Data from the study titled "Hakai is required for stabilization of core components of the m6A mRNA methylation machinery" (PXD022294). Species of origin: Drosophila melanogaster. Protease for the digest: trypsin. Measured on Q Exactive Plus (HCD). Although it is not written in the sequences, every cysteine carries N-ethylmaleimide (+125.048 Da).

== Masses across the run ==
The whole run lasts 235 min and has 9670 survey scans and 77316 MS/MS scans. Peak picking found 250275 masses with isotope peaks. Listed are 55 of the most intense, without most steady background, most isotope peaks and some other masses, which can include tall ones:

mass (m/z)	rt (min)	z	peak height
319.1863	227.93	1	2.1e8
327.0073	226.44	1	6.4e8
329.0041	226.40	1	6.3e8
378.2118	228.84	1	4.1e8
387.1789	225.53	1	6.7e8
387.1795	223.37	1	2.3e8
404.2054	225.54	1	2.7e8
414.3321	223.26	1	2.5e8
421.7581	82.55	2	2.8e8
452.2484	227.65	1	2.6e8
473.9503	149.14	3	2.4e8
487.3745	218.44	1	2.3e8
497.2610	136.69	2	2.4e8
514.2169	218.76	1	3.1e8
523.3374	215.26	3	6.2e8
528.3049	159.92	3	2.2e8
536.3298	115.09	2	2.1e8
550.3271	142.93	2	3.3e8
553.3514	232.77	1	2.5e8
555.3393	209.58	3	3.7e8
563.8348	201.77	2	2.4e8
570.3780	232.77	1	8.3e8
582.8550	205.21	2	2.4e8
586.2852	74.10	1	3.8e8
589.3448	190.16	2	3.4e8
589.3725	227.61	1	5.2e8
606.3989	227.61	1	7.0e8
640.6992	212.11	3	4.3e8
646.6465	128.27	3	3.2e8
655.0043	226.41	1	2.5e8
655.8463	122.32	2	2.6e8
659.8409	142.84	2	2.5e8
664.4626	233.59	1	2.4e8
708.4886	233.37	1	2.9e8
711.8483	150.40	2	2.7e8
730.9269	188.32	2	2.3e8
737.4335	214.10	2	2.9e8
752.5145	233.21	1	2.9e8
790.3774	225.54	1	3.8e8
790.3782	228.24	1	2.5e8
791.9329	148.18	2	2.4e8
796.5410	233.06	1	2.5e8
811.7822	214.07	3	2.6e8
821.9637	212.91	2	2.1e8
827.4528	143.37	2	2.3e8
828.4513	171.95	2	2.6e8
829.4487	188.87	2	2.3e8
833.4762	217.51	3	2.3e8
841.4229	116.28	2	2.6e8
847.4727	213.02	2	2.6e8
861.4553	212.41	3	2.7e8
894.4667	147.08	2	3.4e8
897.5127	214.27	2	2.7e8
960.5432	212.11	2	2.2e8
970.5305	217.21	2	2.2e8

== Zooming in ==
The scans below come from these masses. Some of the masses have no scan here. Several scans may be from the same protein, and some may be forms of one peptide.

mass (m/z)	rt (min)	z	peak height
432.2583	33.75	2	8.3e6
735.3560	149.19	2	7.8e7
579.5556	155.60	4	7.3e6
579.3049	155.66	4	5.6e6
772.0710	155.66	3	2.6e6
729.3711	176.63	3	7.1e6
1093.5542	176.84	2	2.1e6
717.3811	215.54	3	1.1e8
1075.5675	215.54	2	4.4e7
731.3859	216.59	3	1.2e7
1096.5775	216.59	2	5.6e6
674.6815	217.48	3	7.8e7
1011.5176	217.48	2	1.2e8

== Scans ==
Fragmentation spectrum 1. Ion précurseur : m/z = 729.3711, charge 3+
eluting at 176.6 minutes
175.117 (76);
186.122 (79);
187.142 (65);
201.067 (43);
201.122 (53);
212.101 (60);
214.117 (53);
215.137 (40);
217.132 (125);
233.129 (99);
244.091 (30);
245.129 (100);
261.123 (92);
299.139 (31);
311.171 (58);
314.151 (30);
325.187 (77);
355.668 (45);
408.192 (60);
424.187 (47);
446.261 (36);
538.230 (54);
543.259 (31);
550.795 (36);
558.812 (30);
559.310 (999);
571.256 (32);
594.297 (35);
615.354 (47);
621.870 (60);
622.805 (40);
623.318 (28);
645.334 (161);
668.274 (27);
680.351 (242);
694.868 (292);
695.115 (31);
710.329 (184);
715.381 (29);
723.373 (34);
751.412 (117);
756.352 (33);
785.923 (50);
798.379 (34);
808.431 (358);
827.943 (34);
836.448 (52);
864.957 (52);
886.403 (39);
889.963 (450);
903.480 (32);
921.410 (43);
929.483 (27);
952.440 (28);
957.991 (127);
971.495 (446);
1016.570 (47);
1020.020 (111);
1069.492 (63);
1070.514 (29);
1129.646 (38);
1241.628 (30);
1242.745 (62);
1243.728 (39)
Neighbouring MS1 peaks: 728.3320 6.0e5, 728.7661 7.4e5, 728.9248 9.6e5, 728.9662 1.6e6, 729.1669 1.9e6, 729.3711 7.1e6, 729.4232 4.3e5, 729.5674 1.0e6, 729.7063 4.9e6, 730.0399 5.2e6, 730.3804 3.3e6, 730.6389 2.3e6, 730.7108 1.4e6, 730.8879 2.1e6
Assignments: 175.117 = y_1, 201.122 = internal-TV, 217.132 = a_2, 233.129 = internal-PY-CO, 245.129 = b_2, 261.123 = internal-PY, 408.192 = b_3, 424.187 = internal-PYY, 446.261 = y_7++, 538.230 = internal-PYYN, 543.259 = a_4, 550.795 = y_9-NH3++, 559.310 = y_9++, 571.256 = b_4, 645.334 = y_11++, 668.274 = b_5-NH3, 680.351 = y_17+++, 694.868 = y_12++, 723.373 = parent-H2O+++, 751.412 = y_13++, 798.379 = b_6, 808.431 = y_14++, 889.963 = y_15++, 971.495 = y_16++, 1020.020 = y_17++, 1069.492 = b_9
Proposed sequence: FPYYNIVGDPERNTVVFR, 0.99
Protein: Hypoxia up-regulated protein 1 (Grp170, O46067)

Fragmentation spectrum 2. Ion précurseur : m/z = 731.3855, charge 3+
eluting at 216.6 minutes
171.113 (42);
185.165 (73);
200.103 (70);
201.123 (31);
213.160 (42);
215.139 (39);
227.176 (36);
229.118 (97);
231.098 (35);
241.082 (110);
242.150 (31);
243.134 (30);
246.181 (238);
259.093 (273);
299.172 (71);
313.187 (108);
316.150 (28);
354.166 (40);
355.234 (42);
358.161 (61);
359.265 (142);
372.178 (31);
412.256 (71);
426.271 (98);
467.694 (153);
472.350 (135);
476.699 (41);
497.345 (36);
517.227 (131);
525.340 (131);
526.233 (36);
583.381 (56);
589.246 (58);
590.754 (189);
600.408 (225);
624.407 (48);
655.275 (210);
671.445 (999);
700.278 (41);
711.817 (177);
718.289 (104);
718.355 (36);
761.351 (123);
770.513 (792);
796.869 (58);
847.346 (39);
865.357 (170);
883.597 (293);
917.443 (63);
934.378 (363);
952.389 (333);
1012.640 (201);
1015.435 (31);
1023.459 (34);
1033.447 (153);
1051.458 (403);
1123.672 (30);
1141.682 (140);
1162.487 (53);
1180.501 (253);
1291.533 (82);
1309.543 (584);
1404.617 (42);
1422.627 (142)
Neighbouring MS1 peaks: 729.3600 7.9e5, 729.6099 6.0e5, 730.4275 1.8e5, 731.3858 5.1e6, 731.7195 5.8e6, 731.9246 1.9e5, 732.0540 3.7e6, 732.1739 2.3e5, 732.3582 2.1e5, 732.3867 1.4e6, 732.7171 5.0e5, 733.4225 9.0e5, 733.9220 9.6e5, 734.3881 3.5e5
Assignments: 171.113 = b_1, 185.165 = internal-LV-CO, 200.103 = internal-AQ, 201.123 = internal-VE-CO, 213.160 = internal-LV, 215.139 = internal-EL-CO, 227.176 = internal-LL, 229.118 = internal-VE, 231.098 = internal-EE-CO, 241.082 = internal-EE-H2O, 242.150 = internal-QL, 243.134 = internal-EL, 246.181 = y_2, 259.093 = internal-EE, 299.172 = internal-VAQ, 313.187 = internal-AQL, 316.150 = internal-SVE, 354.166 = internal-EEL-H2O, 355.234 = internal-QLL, 358.161 = internal-VEE, 359.265 = y_3, 372.178 = internal-EEL, 412.256 = internal-LVAQ, 426.271 = internal-AQLL, 467.694 = b_8-H2O++, 472.350 = y_4, 476.699 = b_8++, 517.227 = b_9-H2O++, 526.233 = b_9++, 583.381 = y_5-NH3, 589.246 = b_5, 590.754 = b_10++, 600.408 = y_5, 655.275 = b_11++, 671.445 = y_6, 700.278 = b_6-H2O, 711.817 = b_12++, 718.289 = b_6, 761.351 = b_13++, 770.513 = y_7, 796.869 = b_14++, 847.346 = b_7-H2O, 865.357 = b_7, 883.597 = y_8, 917.443 = b_16++, 934.378 = b_8-H2O, 952.389 = b_8, 1012.640 = y_9, 1023.459 = a_9, 1033.447 = b_9-H2O, 1051.458 = b_9, 1123.672 = y_10-H2O, 1141.682 = y_10, 1162.487 = b_10-H2O, 1180.501 = b_10, 1291.533 = b_11-H2O, 1309.543 = b_11, 1404.617 = b_12-H2O, 1422.627 = b_12
Proposed sequence: (+42.01)-KSDTDEFSVEELVAQLLVK, 0.75 / something else, 0.25
Protein: Hypoxia up-regulated protein 1 (Grp170, O46067), if the peptide is right

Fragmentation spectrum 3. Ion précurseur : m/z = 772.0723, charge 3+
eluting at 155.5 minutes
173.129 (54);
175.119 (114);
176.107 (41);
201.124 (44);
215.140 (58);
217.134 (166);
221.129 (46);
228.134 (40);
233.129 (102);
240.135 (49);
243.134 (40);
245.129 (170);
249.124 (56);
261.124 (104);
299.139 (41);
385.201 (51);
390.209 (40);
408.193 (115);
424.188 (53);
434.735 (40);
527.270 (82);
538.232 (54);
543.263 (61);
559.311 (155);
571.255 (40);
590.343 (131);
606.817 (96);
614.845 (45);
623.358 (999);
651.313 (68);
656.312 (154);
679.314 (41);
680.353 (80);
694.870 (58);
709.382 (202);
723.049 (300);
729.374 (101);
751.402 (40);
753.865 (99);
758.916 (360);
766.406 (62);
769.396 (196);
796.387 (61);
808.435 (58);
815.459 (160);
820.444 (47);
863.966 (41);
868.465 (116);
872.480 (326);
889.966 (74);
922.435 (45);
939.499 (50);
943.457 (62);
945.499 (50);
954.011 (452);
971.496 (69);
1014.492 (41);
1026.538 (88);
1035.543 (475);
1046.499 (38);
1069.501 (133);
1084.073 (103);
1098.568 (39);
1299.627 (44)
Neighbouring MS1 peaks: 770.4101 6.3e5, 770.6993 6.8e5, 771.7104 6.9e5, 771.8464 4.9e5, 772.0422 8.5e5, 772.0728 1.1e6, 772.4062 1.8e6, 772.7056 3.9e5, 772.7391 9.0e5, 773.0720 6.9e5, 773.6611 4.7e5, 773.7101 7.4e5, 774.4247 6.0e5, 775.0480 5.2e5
Against scan 1, this peptide measures about 128.10 Da heavier. Shared peaks include that scan's b_2, b_3, b_4 and b_9. Shifted by that mass, divided by the ion's charge: scan 1's y_9++ to 623.358 (y_10++ here), y_11++ to 709.382 (y_12++ here), y_12++ to 758.916 (y_13++ here), y_13++ to 815.459 (y_14++ here), y_14++ to 872.480 (y_15++ here).
Assignments: 173.129 = internal-TV-CO, 201.124 = internal-TV, 217.134 = a_2, 228.134 = internal-NI, 233.129 = internal-PY-CO, 245.129 = b_2, 261.124 = internal-PY, 408.193 = b_3, 424.188 = internal-PYY, 538.232 = internal-PYYN, 543.263 = a_4, 571.255 = b_4, 614.845 = y_10-NH3++, 623.358 = y_10++, 651.313 = internal-PYYNI, 709.382 = y_12++, 723.049 = y_18+++, 758.916 = y_13++, 815.459 = y_14++, 863.966 = y_15-NH3++, 872.480 = y_15++, 945.499 = y_16-NH3++, 954.011 = y_16++, 1026.538 = y_17-H2O++, 1035.543 = y_17++, 1069.501 = b_9, 1084.073 = y_18++
Proposed sequence: FPYYNIVGDPERNTVVFRK, 0.90
Protein: Hypoxia up-regulated protein 1 (Grp170, O46067)

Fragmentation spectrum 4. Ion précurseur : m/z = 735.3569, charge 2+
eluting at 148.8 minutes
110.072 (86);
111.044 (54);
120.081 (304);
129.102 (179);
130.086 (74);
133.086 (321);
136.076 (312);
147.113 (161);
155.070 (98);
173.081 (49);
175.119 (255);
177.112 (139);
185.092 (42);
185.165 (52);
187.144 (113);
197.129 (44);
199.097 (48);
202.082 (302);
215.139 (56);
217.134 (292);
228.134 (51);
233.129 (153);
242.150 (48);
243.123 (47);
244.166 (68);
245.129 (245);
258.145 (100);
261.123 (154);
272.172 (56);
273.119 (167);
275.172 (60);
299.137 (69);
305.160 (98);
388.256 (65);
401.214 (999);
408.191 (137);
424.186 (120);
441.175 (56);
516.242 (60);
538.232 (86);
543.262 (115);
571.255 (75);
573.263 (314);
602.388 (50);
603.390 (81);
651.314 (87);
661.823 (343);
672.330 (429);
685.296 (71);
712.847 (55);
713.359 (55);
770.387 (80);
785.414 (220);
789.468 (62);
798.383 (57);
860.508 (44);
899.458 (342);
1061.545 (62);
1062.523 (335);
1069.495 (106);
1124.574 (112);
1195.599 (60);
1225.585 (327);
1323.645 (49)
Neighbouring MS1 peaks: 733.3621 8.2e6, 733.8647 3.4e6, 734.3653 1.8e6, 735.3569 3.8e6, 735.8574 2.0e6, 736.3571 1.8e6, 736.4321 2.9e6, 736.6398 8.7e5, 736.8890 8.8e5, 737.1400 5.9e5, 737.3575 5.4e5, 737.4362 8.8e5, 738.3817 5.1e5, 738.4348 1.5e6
Relative to scan 1, this peptide measures about 716.39 Da lighter. Shared peaks include that scan's b_2, b_3, b_4, b_6, b_9 and y_1. Moved by the same mass, divided by the ion's charge: that scan's y_17++ to 661.823 (y_11++ here).
Assignments: 120.081 = immonium F, 136.076 = immonium Y, 175.119 = y_1, 217.134 = a_2, 228.134 = internal-NI, 233.129 = internal-PY-CO, 245.129 = b_2, 261.123 = internal-PY, 401.214 = y_3, 408.191 = b_3, 424.186 = internal-PYY, 441.175 = internal-YYN, 516.242 = y_4, 538.232 = internal-PYYN, 543.262 = a_4, 571.255 = b_4, 573.263 = y_5, 651.314 = internal-PYYNI, 661.823 = y_11++, 672.330 = y_6, 685.296 = b_5, 770.387 = a_6, 785.414 = y_7, 798.383 = b_6, 899.458 = y_8, 1062.523 = y_9, 1069.495 = b_9, 1225.585 = y_10
Proposed sequence: FPYYNIVGDPER, 0.99
Protein: Hypoxia up-regulated protein 1 (Grp170, O46067)

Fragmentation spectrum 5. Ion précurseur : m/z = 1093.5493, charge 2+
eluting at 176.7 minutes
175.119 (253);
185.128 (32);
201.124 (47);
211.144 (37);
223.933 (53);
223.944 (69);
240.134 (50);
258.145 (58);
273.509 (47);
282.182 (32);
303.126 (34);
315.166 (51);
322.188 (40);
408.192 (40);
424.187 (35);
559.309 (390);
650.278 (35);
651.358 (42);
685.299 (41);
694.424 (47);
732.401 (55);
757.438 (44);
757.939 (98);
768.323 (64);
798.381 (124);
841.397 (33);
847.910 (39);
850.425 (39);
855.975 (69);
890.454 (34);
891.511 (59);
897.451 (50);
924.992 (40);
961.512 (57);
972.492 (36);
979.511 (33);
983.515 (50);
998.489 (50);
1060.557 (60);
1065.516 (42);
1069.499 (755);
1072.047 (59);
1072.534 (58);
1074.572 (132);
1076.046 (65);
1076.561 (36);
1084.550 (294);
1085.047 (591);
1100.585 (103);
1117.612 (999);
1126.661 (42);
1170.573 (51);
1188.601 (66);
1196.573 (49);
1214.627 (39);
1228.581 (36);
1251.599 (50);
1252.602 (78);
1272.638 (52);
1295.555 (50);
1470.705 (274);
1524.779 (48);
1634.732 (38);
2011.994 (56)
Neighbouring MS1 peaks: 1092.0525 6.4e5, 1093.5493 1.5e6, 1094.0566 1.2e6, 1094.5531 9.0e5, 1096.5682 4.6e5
The same neutral mass as scan 1, in a different charge state and at about the same time. Recurring here: that scan's b_3, b_6, b_9, y_1 and y_9++.
Assignments: 175.119 = y_1, 201.124 = internal-TV, 315.166 = internal-NTV, 322.188 = y_2, 408.192 = b_3, 424.187 = internal-PYY, 559.309 = y_9++, 685.299 = b_5, 798.381 = b_6, 891.511 = y_7, 897.451 = b_7, 1069.499 = b_9, 1084.550 = parent-H2O++, 1085.047 = parent-NH3++, 1100.585 = y_9-NH3, 1117.612 = y_9, 1214.627 = y_10-H2O, 1272.638 = y_11-NH3, 2011.994 = b_17
Proposed sequence: FPYYNIVGDPERNTVVFR, 0.90
Protein: Hypoxia up-regulated protein 1 (Grp170, O46067)

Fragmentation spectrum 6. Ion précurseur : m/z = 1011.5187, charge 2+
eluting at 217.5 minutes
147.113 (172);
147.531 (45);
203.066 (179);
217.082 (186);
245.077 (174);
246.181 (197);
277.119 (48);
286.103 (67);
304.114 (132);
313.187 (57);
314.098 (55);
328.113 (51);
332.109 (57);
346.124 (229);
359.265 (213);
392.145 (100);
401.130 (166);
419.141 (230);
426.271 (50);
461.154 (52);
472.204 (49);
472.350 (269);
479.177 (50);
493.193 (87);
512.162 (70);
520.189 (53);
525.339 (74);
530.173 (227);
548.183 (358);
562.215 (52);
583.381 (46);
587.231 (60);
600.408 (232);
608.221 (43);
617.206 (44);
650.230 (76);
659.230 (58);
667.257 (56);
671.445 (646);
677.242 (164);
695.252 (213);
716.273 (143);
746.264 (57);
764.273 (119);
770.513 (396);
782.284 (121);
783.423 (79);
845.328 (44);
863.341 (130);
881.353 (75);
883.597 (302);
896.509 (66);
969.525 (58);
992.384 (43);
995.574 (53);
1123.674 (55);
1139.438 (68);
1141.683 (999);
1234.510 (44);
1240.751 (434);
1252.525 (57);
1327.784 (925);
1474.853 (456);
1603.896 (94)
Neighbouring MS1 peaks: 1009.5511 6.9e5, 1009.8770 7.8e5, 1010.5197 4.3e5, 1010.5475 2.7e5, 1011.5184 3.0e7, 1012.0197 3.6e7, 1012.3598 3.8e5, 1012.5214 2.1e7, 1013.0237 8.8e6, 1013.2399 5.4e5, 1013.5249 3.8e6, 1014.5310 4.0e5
Assignments: 147.113 = y_1, 203.066 = b_2, 217.082 = internal-DT, 245.077 = internal-DE, 246.181 = y_2, 277.119 = internal-EF, 286.103 = b_3-H2O, 304.114 = b_3, 313.187 = internal-AQL, 314.098 = internal-DTD-H2O, 328.113 = internal-TDE-H2O, 332.109 = internal-DTD, 346.124 = internal-TDE, 359.265 = y_3, 392.145 = internal-DEF, 401.130 = b_4-H2O, 419.141 = b_4, 426.271 = internal-AQLL, 461.154 = internal-DTDE, 472.350 = y_4, 479.177 = internal-DEFS, 493.193 = internal-TDEF, 520.189 = a_5, 530.173 = b_5-H2O, 548.183 = b_5, 583.381 = y_5-NH3, 600.408 = y_5, 667.257 = a_6, 671.445 = y_6, 677.242 = b_6-H2O, 695.252 = b_6, 764.273 = b_7-H2O, 770.513 = y_7, 782.284 = b_7, 863.341 = b_8-H2O, 881.353 = b_8, 883.597 = y_8, 992.384 = b_9-H2O, 1123.674 = y_10-H2O, 1139.438 = b_10, 1141.683 = y_10, 1234.510 = b_11-H2O, 1240.751 = y_11, 1252.525 = b_11, 1327.784 = y_12, 1474.853 = y_13, 1603.896 = y_14
Proposed sequence: SDTDEFSVEELVAQLLVK, 0.99
Protein: Hypoxia up-regulated protein 1 (Grp170, O46067)

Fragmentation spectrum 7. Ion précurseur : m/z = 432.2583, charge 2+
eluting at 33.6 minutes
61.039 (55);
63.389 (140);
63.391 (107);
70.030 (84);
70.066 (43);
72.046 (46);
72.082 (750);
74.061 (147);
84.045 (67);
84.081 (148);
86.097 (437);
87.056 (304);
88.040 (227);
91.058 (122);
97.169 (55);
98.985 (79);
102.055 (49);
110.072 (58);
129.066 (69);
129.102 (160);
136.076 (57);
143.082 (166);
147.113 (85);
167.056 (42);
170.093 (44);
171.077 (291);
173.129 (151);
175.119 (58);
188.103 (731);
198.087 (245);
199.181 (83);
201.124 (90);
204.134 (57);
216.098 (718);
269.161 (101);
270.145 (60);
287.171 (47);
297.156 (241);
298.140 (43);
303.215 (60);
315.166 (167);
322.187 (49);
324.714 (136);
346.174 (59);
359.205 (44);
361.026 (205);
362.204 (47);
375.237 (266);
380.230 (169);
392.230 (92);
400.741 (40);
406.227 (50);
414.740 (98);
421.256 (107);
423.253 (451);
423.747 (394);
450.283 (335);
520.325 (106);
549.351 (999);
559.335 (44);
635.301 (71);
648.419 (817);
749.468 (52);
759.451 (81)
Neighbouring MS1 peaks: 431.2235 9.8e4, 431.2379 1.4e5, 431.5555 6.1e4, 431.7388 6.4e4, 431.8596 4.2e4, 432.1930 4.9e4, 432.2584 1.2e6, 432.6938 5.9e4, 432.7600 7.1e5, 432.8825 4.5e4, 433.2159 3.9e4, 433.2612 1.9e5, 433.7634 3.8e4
Assignments: 72.082 = immonium V, 74.061 = immonium T, 84.081 = immonium K-NH3, 87.056 = a_1, 129.102 = y_1-H2O, 147.113 = y_1, 173.129 = internal-TV-CO, 188.103 = a_2, 198.087 = b_2-H2O, 201.124 = internal-TV, 216.098 = b_2, 287.171 = a_3, 297.156 = b_3-H2O, 298.140 = b_3-NH3, 303.215 = y_2, 315.166 = b_3, 324.714 = y_5++, 359.205 = b_6++, 375.237 = y_6++, 423.253 = parent-H2O++, 423.747 = parent-NH3++, 450.283 = y_3, 549.351 = y_4, 648.419 = y_5, 749.468 = y_6
Proposed sequence: NTVVFRK, 0.99
Protein: Hypoxia up-regulated protein 1 (Grp170, O46067)

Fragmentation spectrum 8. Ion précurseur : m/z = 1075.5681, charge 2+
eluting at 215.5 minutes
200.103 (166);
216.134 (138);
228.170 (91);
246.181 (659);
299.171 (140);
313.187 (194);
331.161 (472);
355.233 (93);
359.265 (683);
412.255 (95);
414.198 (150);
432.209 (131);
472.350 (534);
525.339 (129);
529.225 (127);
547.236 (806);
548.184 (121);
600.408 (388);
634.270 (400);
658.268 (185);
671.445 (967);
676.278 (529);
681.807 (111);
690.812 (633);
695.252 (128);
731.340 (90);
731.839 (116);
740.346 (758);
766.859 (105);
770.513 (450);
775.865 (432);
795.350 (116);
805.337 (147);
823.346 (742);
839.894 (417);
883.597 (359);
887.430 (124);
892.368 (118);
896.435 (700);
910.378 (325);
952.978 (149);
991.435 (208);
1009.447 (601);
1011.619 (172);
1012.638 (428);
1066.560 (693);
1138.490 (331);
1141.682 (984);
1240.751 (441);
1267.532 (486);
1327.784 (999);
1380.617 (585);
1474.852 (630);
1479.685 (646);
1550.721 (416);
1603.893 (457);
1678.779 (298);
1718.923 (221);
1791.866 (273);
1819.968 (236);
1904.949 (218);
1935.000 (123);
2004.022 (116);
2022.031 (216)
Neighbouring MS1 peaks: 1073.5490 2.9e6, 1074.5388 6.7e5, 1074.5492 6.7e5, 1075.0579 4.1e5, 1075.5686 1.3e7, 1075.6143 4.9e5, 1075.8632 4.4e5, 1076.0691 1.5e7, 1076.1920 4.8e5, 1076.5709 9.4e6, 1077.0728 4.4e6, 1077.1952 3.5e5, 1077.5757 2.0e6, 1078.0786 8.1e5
Relative to scan 6, this peptide measures about 128.10 Da heavier. Recurring here: that scan's y_6, y_7, y_8, y_10, y_11, y_12, y_13 and y_14. Moved by the same mass: that scan's b_2 to 331.161 (b_3 here), b_3 to 432.209 (b_4 here), b_4 to 547.236 (b_5 here), b_5 to 676.278 (b_6 here), b_6 to 823.346 (b_7 here).
Assignments: 200.103 = internal-AQ, 216.134 = b_2, 228.170 = y_2-H2O, 246.181 = y_2, 299.171 = internal-VAQ, 313.187 = internal-AQL, 331.161 = b_3, 355.233 = internal-QLL, 359.265 = y_3, 412.255 = internal-LVAQ, 414.198 = b_4-H2O, 432.209 = b_4, 472.350 = y_4, 529.225 = b_5-H2O, 547.236 = b_5, 600.408 = y_5, 634.270 = b_11++, 658.268 = b_6-H2O, 671.445 = y_6, 676.278 = b_6, 681.807 = b_12-H2O++, 690.812 = b_12++, 731.340 = b_13-H2O++, 731.839 = b_13-NH3++, 740.346 = b_13++, 766.859 = b_14-H2O++, 770.513 = y_7, 775.865 = b_14++, 795.350 = a_7, 805.337 = b_7-H2O, 823.346 = b_7, 839.894 = b_15++, 883.597 = y_8, 887.430 = b_16-H2O++, 892.368 = b_8-H2O, 896.435 = b_16++, 910.378 = b_8, 952.978 = b_17++, 991.435 = b_9-H2O, 1009.447 = b_9, 1012.638 = y_9, 1066.560 = parent-H2O++, 1138.490 = b_10, 1141.682 = y_10, 1240.751 = y_11, 1267.532 = b_11, 1327.784 = y_12, 1380.617 = b_12, 1474.852 = y_13, 1479.685 = b_13, 1550.721 = b_14, 1603.893 = y_14, 1678.779 = b_15, 1718.923 = y_15, 1791.866 = b_16, 1819.968 = y_16, 1904.949 = b_17, 1935.000 = y_17, 2004.022 = b_18, 2022.031 = y_18
Proposed sequence: KSDTDEFSVEELVAQLLVK, 0.99
Protein: Hypoxia up-regulated protein 1 (Grp170, O46067)

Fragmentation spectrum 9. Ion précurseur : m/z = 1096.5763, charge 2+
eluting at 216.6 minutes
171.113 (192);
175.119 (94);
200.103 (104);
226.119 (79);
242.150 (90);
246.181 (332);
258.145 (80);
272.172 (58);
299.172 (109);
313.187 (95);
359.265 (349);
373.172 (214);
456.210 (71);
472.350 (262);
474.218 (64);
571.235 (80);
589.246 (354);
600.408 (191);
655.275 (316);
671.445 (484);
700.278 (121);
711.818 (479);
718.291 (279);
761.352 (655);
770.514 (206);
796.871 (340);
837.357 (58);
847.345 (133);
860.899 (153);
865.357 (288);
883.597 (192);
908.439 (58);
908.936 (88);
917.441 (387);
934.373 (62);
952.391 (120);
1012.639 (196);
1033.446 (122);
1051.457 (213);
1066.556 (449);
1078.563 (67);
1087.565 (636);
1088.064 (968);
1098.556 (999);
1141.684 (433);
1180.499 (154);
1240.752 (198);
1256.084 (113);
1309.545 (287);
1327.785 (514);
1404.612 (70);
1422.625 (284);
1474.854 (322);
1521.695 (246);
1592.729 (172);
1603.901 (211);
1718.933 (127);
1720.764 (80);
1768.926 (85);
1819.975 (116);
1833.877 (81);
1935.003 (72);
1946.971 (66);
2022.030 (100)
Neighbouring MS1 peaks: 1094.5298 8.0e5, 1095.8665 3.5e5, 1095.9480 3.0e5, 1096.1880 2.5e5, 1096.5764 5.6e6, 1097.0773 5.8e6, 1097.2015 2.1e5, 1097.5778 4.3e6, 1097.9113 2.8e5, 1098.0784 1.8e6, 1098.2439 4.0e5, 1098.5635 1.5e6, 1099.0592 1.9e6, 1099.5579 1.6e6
Compared with scan 8, the neutral mass is about 42.02 Da heavier. The peaks in common include scan 8's y_11, y_12, y_13, y_14, y_15, y_16, y_17 and y_18. Shifted by that mass: scan 8's b_2 to 258.145, b_3 to 373.172, b_4 to 474.218, b_5 to 589.246, b_6 to 718.291.
Assignments: 171.113 = b_1, 200.103 = internal-AQ, 242.150 = internal-QL, 246.181 = y_2, 258.145 = b_2, 299.172 = internal-VAQ, 313.187 = internal-AQL, 359.265 = y_3, 373.172 = b_3, 456.210 = b_4-H2O, 472.350 = y_4, 474.218 = b_4, 571.235 = b_5-H2O, 589.246 = b_5, 600.408 = y_5, 655.275 = b_11++, 671.445 = y_6, 700.278 = b_6-H2O, 711.818 = b_12++, 718.291 = b_6, 761.352 = b_13++, 770.514 = y_7, 796.871 = b_14++, 847.345 = b_7-H2O, 860.899 = b_15++, 865.357 = b_7, 883.597 = y_8, 908.439 = b_16-H2O++, 908.936 = b_16-NH3++, 917.441 = b_16++, 934.373 = b_8-H2O, 952.391 = b_8, 1012.639 = y_9, 1033.446 = b_9-H2O, 1051.457 = b_9, 1087.565 = parent-H2O++, 1088.064 = parent-NH3++, 1141.684 = y_10, 1180.499 = b_10, 1240.752 = y_11, 1309.545 = b_11, 1327.785 = y_12, 1404.612 = b_12-H2O, 1422.625 = b_12, 1474.854 = y_13, 1521.695 = b_13, 1592.729 = b_14, 1603.901 = y_14, 1718.933 = y_15, 1819.975 = y_16, 1833.877 = b_16, 1935.003 = y_17, 1946.971 = b_17, 2022.030 = y_18
Proposed sequence: (+42.01)-KSDTDEFSVEELVAQLLVK, 0.90
Protein: Hypoxia up-regulated protein 1 (Grp170, O46067)

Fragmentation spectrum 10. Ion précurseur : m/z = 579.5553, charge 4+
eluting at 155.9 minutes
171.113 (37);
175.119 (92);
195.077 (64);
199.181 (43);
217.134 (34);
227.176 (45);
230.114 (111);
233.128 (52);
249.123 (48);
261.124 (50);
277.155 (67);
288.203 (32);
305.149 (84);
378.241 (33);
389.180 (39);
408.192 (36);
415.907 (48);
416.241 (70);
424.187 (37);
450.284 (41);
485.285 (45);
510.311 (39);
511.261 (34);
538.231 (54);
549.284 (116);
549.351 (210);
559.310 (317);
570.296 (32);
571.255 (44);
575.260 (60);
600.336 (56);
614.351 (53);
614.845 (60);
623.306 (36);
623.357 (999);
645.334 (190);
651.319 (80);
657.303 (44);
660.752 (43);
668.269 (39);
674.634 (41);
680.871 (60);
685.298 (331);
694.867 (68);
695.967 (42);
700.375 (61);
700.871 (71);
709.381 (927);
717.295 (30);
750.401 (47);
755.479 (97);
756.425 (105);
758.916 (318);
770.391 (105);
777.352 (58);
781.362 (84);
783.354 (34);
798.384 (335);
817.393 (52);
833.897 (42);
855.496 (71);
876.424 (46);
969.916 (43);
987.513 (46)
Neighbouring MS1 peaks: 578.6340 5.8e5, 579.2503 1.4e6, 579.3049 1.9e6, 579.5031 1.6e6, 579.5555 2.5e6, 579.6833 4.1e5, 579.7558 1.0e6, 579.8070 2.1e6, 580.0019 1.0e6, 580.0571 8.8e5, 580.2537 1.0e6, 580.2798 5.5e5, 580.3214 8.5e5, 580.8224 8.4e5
Assignments: 217.134 = a_2, 233.128 = internal-PY-CO, 261.124 = internal-PY, 408.192 = b_3, 415.907 = y_10+++, 416.241 = y_10+++ isotope, 424.187 = internal-PYY, 450.284 = y_3, 510.311 = y_8++, 538.231 = internal-PYYN, 549.351 = y_4, 571.255 = b_4, 614.351 = y_10-H2O++, 614.845 = y_10-NH3++, 623.357 = y_10++, 651.319 = internal-PYYNI, 657.303 = a_5, 668.269 = b_5-NH3, 680.871 = y_11++, 685.298 = b_5, 700.375 = y_12-H2O++, 700.871 = y_12-NH3++, 709.381 = y_12++, 750.401 = y_13-NH3++, 758.916 = y_13++, 770.391 = a_6, 781.362 = b_6-NH3, 798.384 = b_6, 833.897 = b_14++
Proposed sequence: FPYYNIVGDPERNTVVFRK selected as M+1, 0.99
Protein: Hypoxia up-regulated protein 1 (Grp170, O46067)

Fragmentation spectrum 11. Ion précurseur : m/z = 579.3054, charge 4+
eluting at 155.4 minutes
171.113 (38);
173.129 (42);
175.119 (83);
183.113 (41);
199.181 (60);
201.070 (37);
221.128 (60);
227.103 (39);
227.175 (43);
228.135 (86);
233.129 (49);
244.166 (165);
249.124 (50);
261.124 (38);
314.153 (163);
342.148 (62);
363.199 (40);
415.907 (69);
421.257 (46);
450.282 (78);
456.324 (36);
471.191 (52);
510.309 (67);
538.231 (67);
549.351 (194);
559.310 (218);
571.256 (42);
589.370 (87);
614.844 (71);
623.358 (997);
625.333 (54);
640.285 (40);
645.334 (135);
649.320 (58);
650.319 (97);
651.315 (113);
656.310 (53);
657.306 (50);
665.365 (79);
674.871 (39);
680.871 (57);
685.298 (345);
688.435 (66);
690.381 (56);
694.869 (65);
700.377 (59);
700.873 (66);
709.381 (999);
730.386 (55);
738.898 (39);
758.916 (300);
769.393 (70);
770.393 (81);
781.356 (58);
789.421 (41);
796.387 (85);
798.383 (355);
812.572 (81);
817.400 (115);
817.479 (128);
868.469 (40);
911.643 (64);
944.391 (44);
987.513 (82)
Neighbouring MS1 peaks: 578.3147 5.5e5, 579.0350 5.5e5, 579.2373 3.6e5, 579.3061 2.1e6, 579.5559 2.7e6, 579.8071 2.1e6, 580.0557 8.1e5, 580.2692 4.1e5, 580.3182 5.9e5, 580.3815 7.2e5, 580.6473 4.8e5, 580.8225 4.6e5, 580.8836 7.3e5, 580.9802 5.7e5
The same neutral mass as scan 3, at another charge and at about the same time. Shared peaks include that scan's b_4, y_10++, y_12++ and y_13++.
Assignments: 227.103 = internal-PE, 228.135 = internal-NI, 233.129 = internal-PY-CO, 261.124 = internal-PY, 415.907 = y_10+++, 450.282 = y_3, 510.309 = y_8++, 538.231 = internal-PYYN, 549.351 = y_4, 571.256 = b_4, 614.844 = y_10-NH3++, 623.358 = y_10++, 651.315 = internal-PYYNI, 657.306 = a_5, 680.871 = y_11++, 685.298 = b_5, 700.377 = y_12-H2O++, 700.873 = y_12-NH3++, 709.381 = y_12++, 758.916 = y_13++, 770.393 = a_6, 781.356 = b_6-NH3, 798.383 = b_6
Proposed sequence: FPYYNIVGDPERNTVVFRK, 0.99
Protein: Hypoxia up-regulated protein 1 (Grp170, O46067)

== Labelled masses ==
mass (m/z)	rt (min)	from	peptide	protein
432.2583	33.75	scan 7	NTVVFRK	Grp170
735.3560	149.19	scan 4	FPYYNIVGDPER	Grp170
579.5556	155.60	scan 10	FPYYNIVGDPERNTVVFRK selected as M+1	Grp170
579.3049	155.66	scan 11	FPYYNIVGDPERNTVVFRK	Grp170
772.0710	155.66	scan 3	FPYYNIVGDPERNTVVFRK	Grp170
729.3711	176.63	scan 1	FPYYNIVGDPERNTVVFR	Grp170
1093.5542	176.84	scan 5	FPYYNIVGDPERNTVVFR	Grp170
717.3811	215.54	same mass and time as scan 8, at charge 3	KSDTDEFSVEELVAQLLVK	Grp170
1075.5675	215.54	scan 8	KSDTDEFSVEELVAQLLVK	Grp170
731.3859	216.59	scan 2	(+42.01)-KSDTDEFSVEELVAQLLVK (uncertain)	Grp170, if the peptide is right
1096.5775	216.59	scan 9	(+42.01)-KSDTDEFSVEELVAQLLVK	Grp170
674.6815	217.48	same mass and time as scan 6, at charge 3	SDTDEFSVEELVAQLLVK	Grp170
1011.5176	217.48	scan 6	SDTDEFSVEELVAQLLVK	Grp170

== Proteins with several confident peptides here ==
- Scans 1, 3, 4, 5, 6, 7, 8, 9, 10 and 11: 6 peptides of Hypoxia up-regulated protein 1 (Grp170, O46067). These scans cover residues 107-143 of its 923 residues. Scan 2 may belong here too.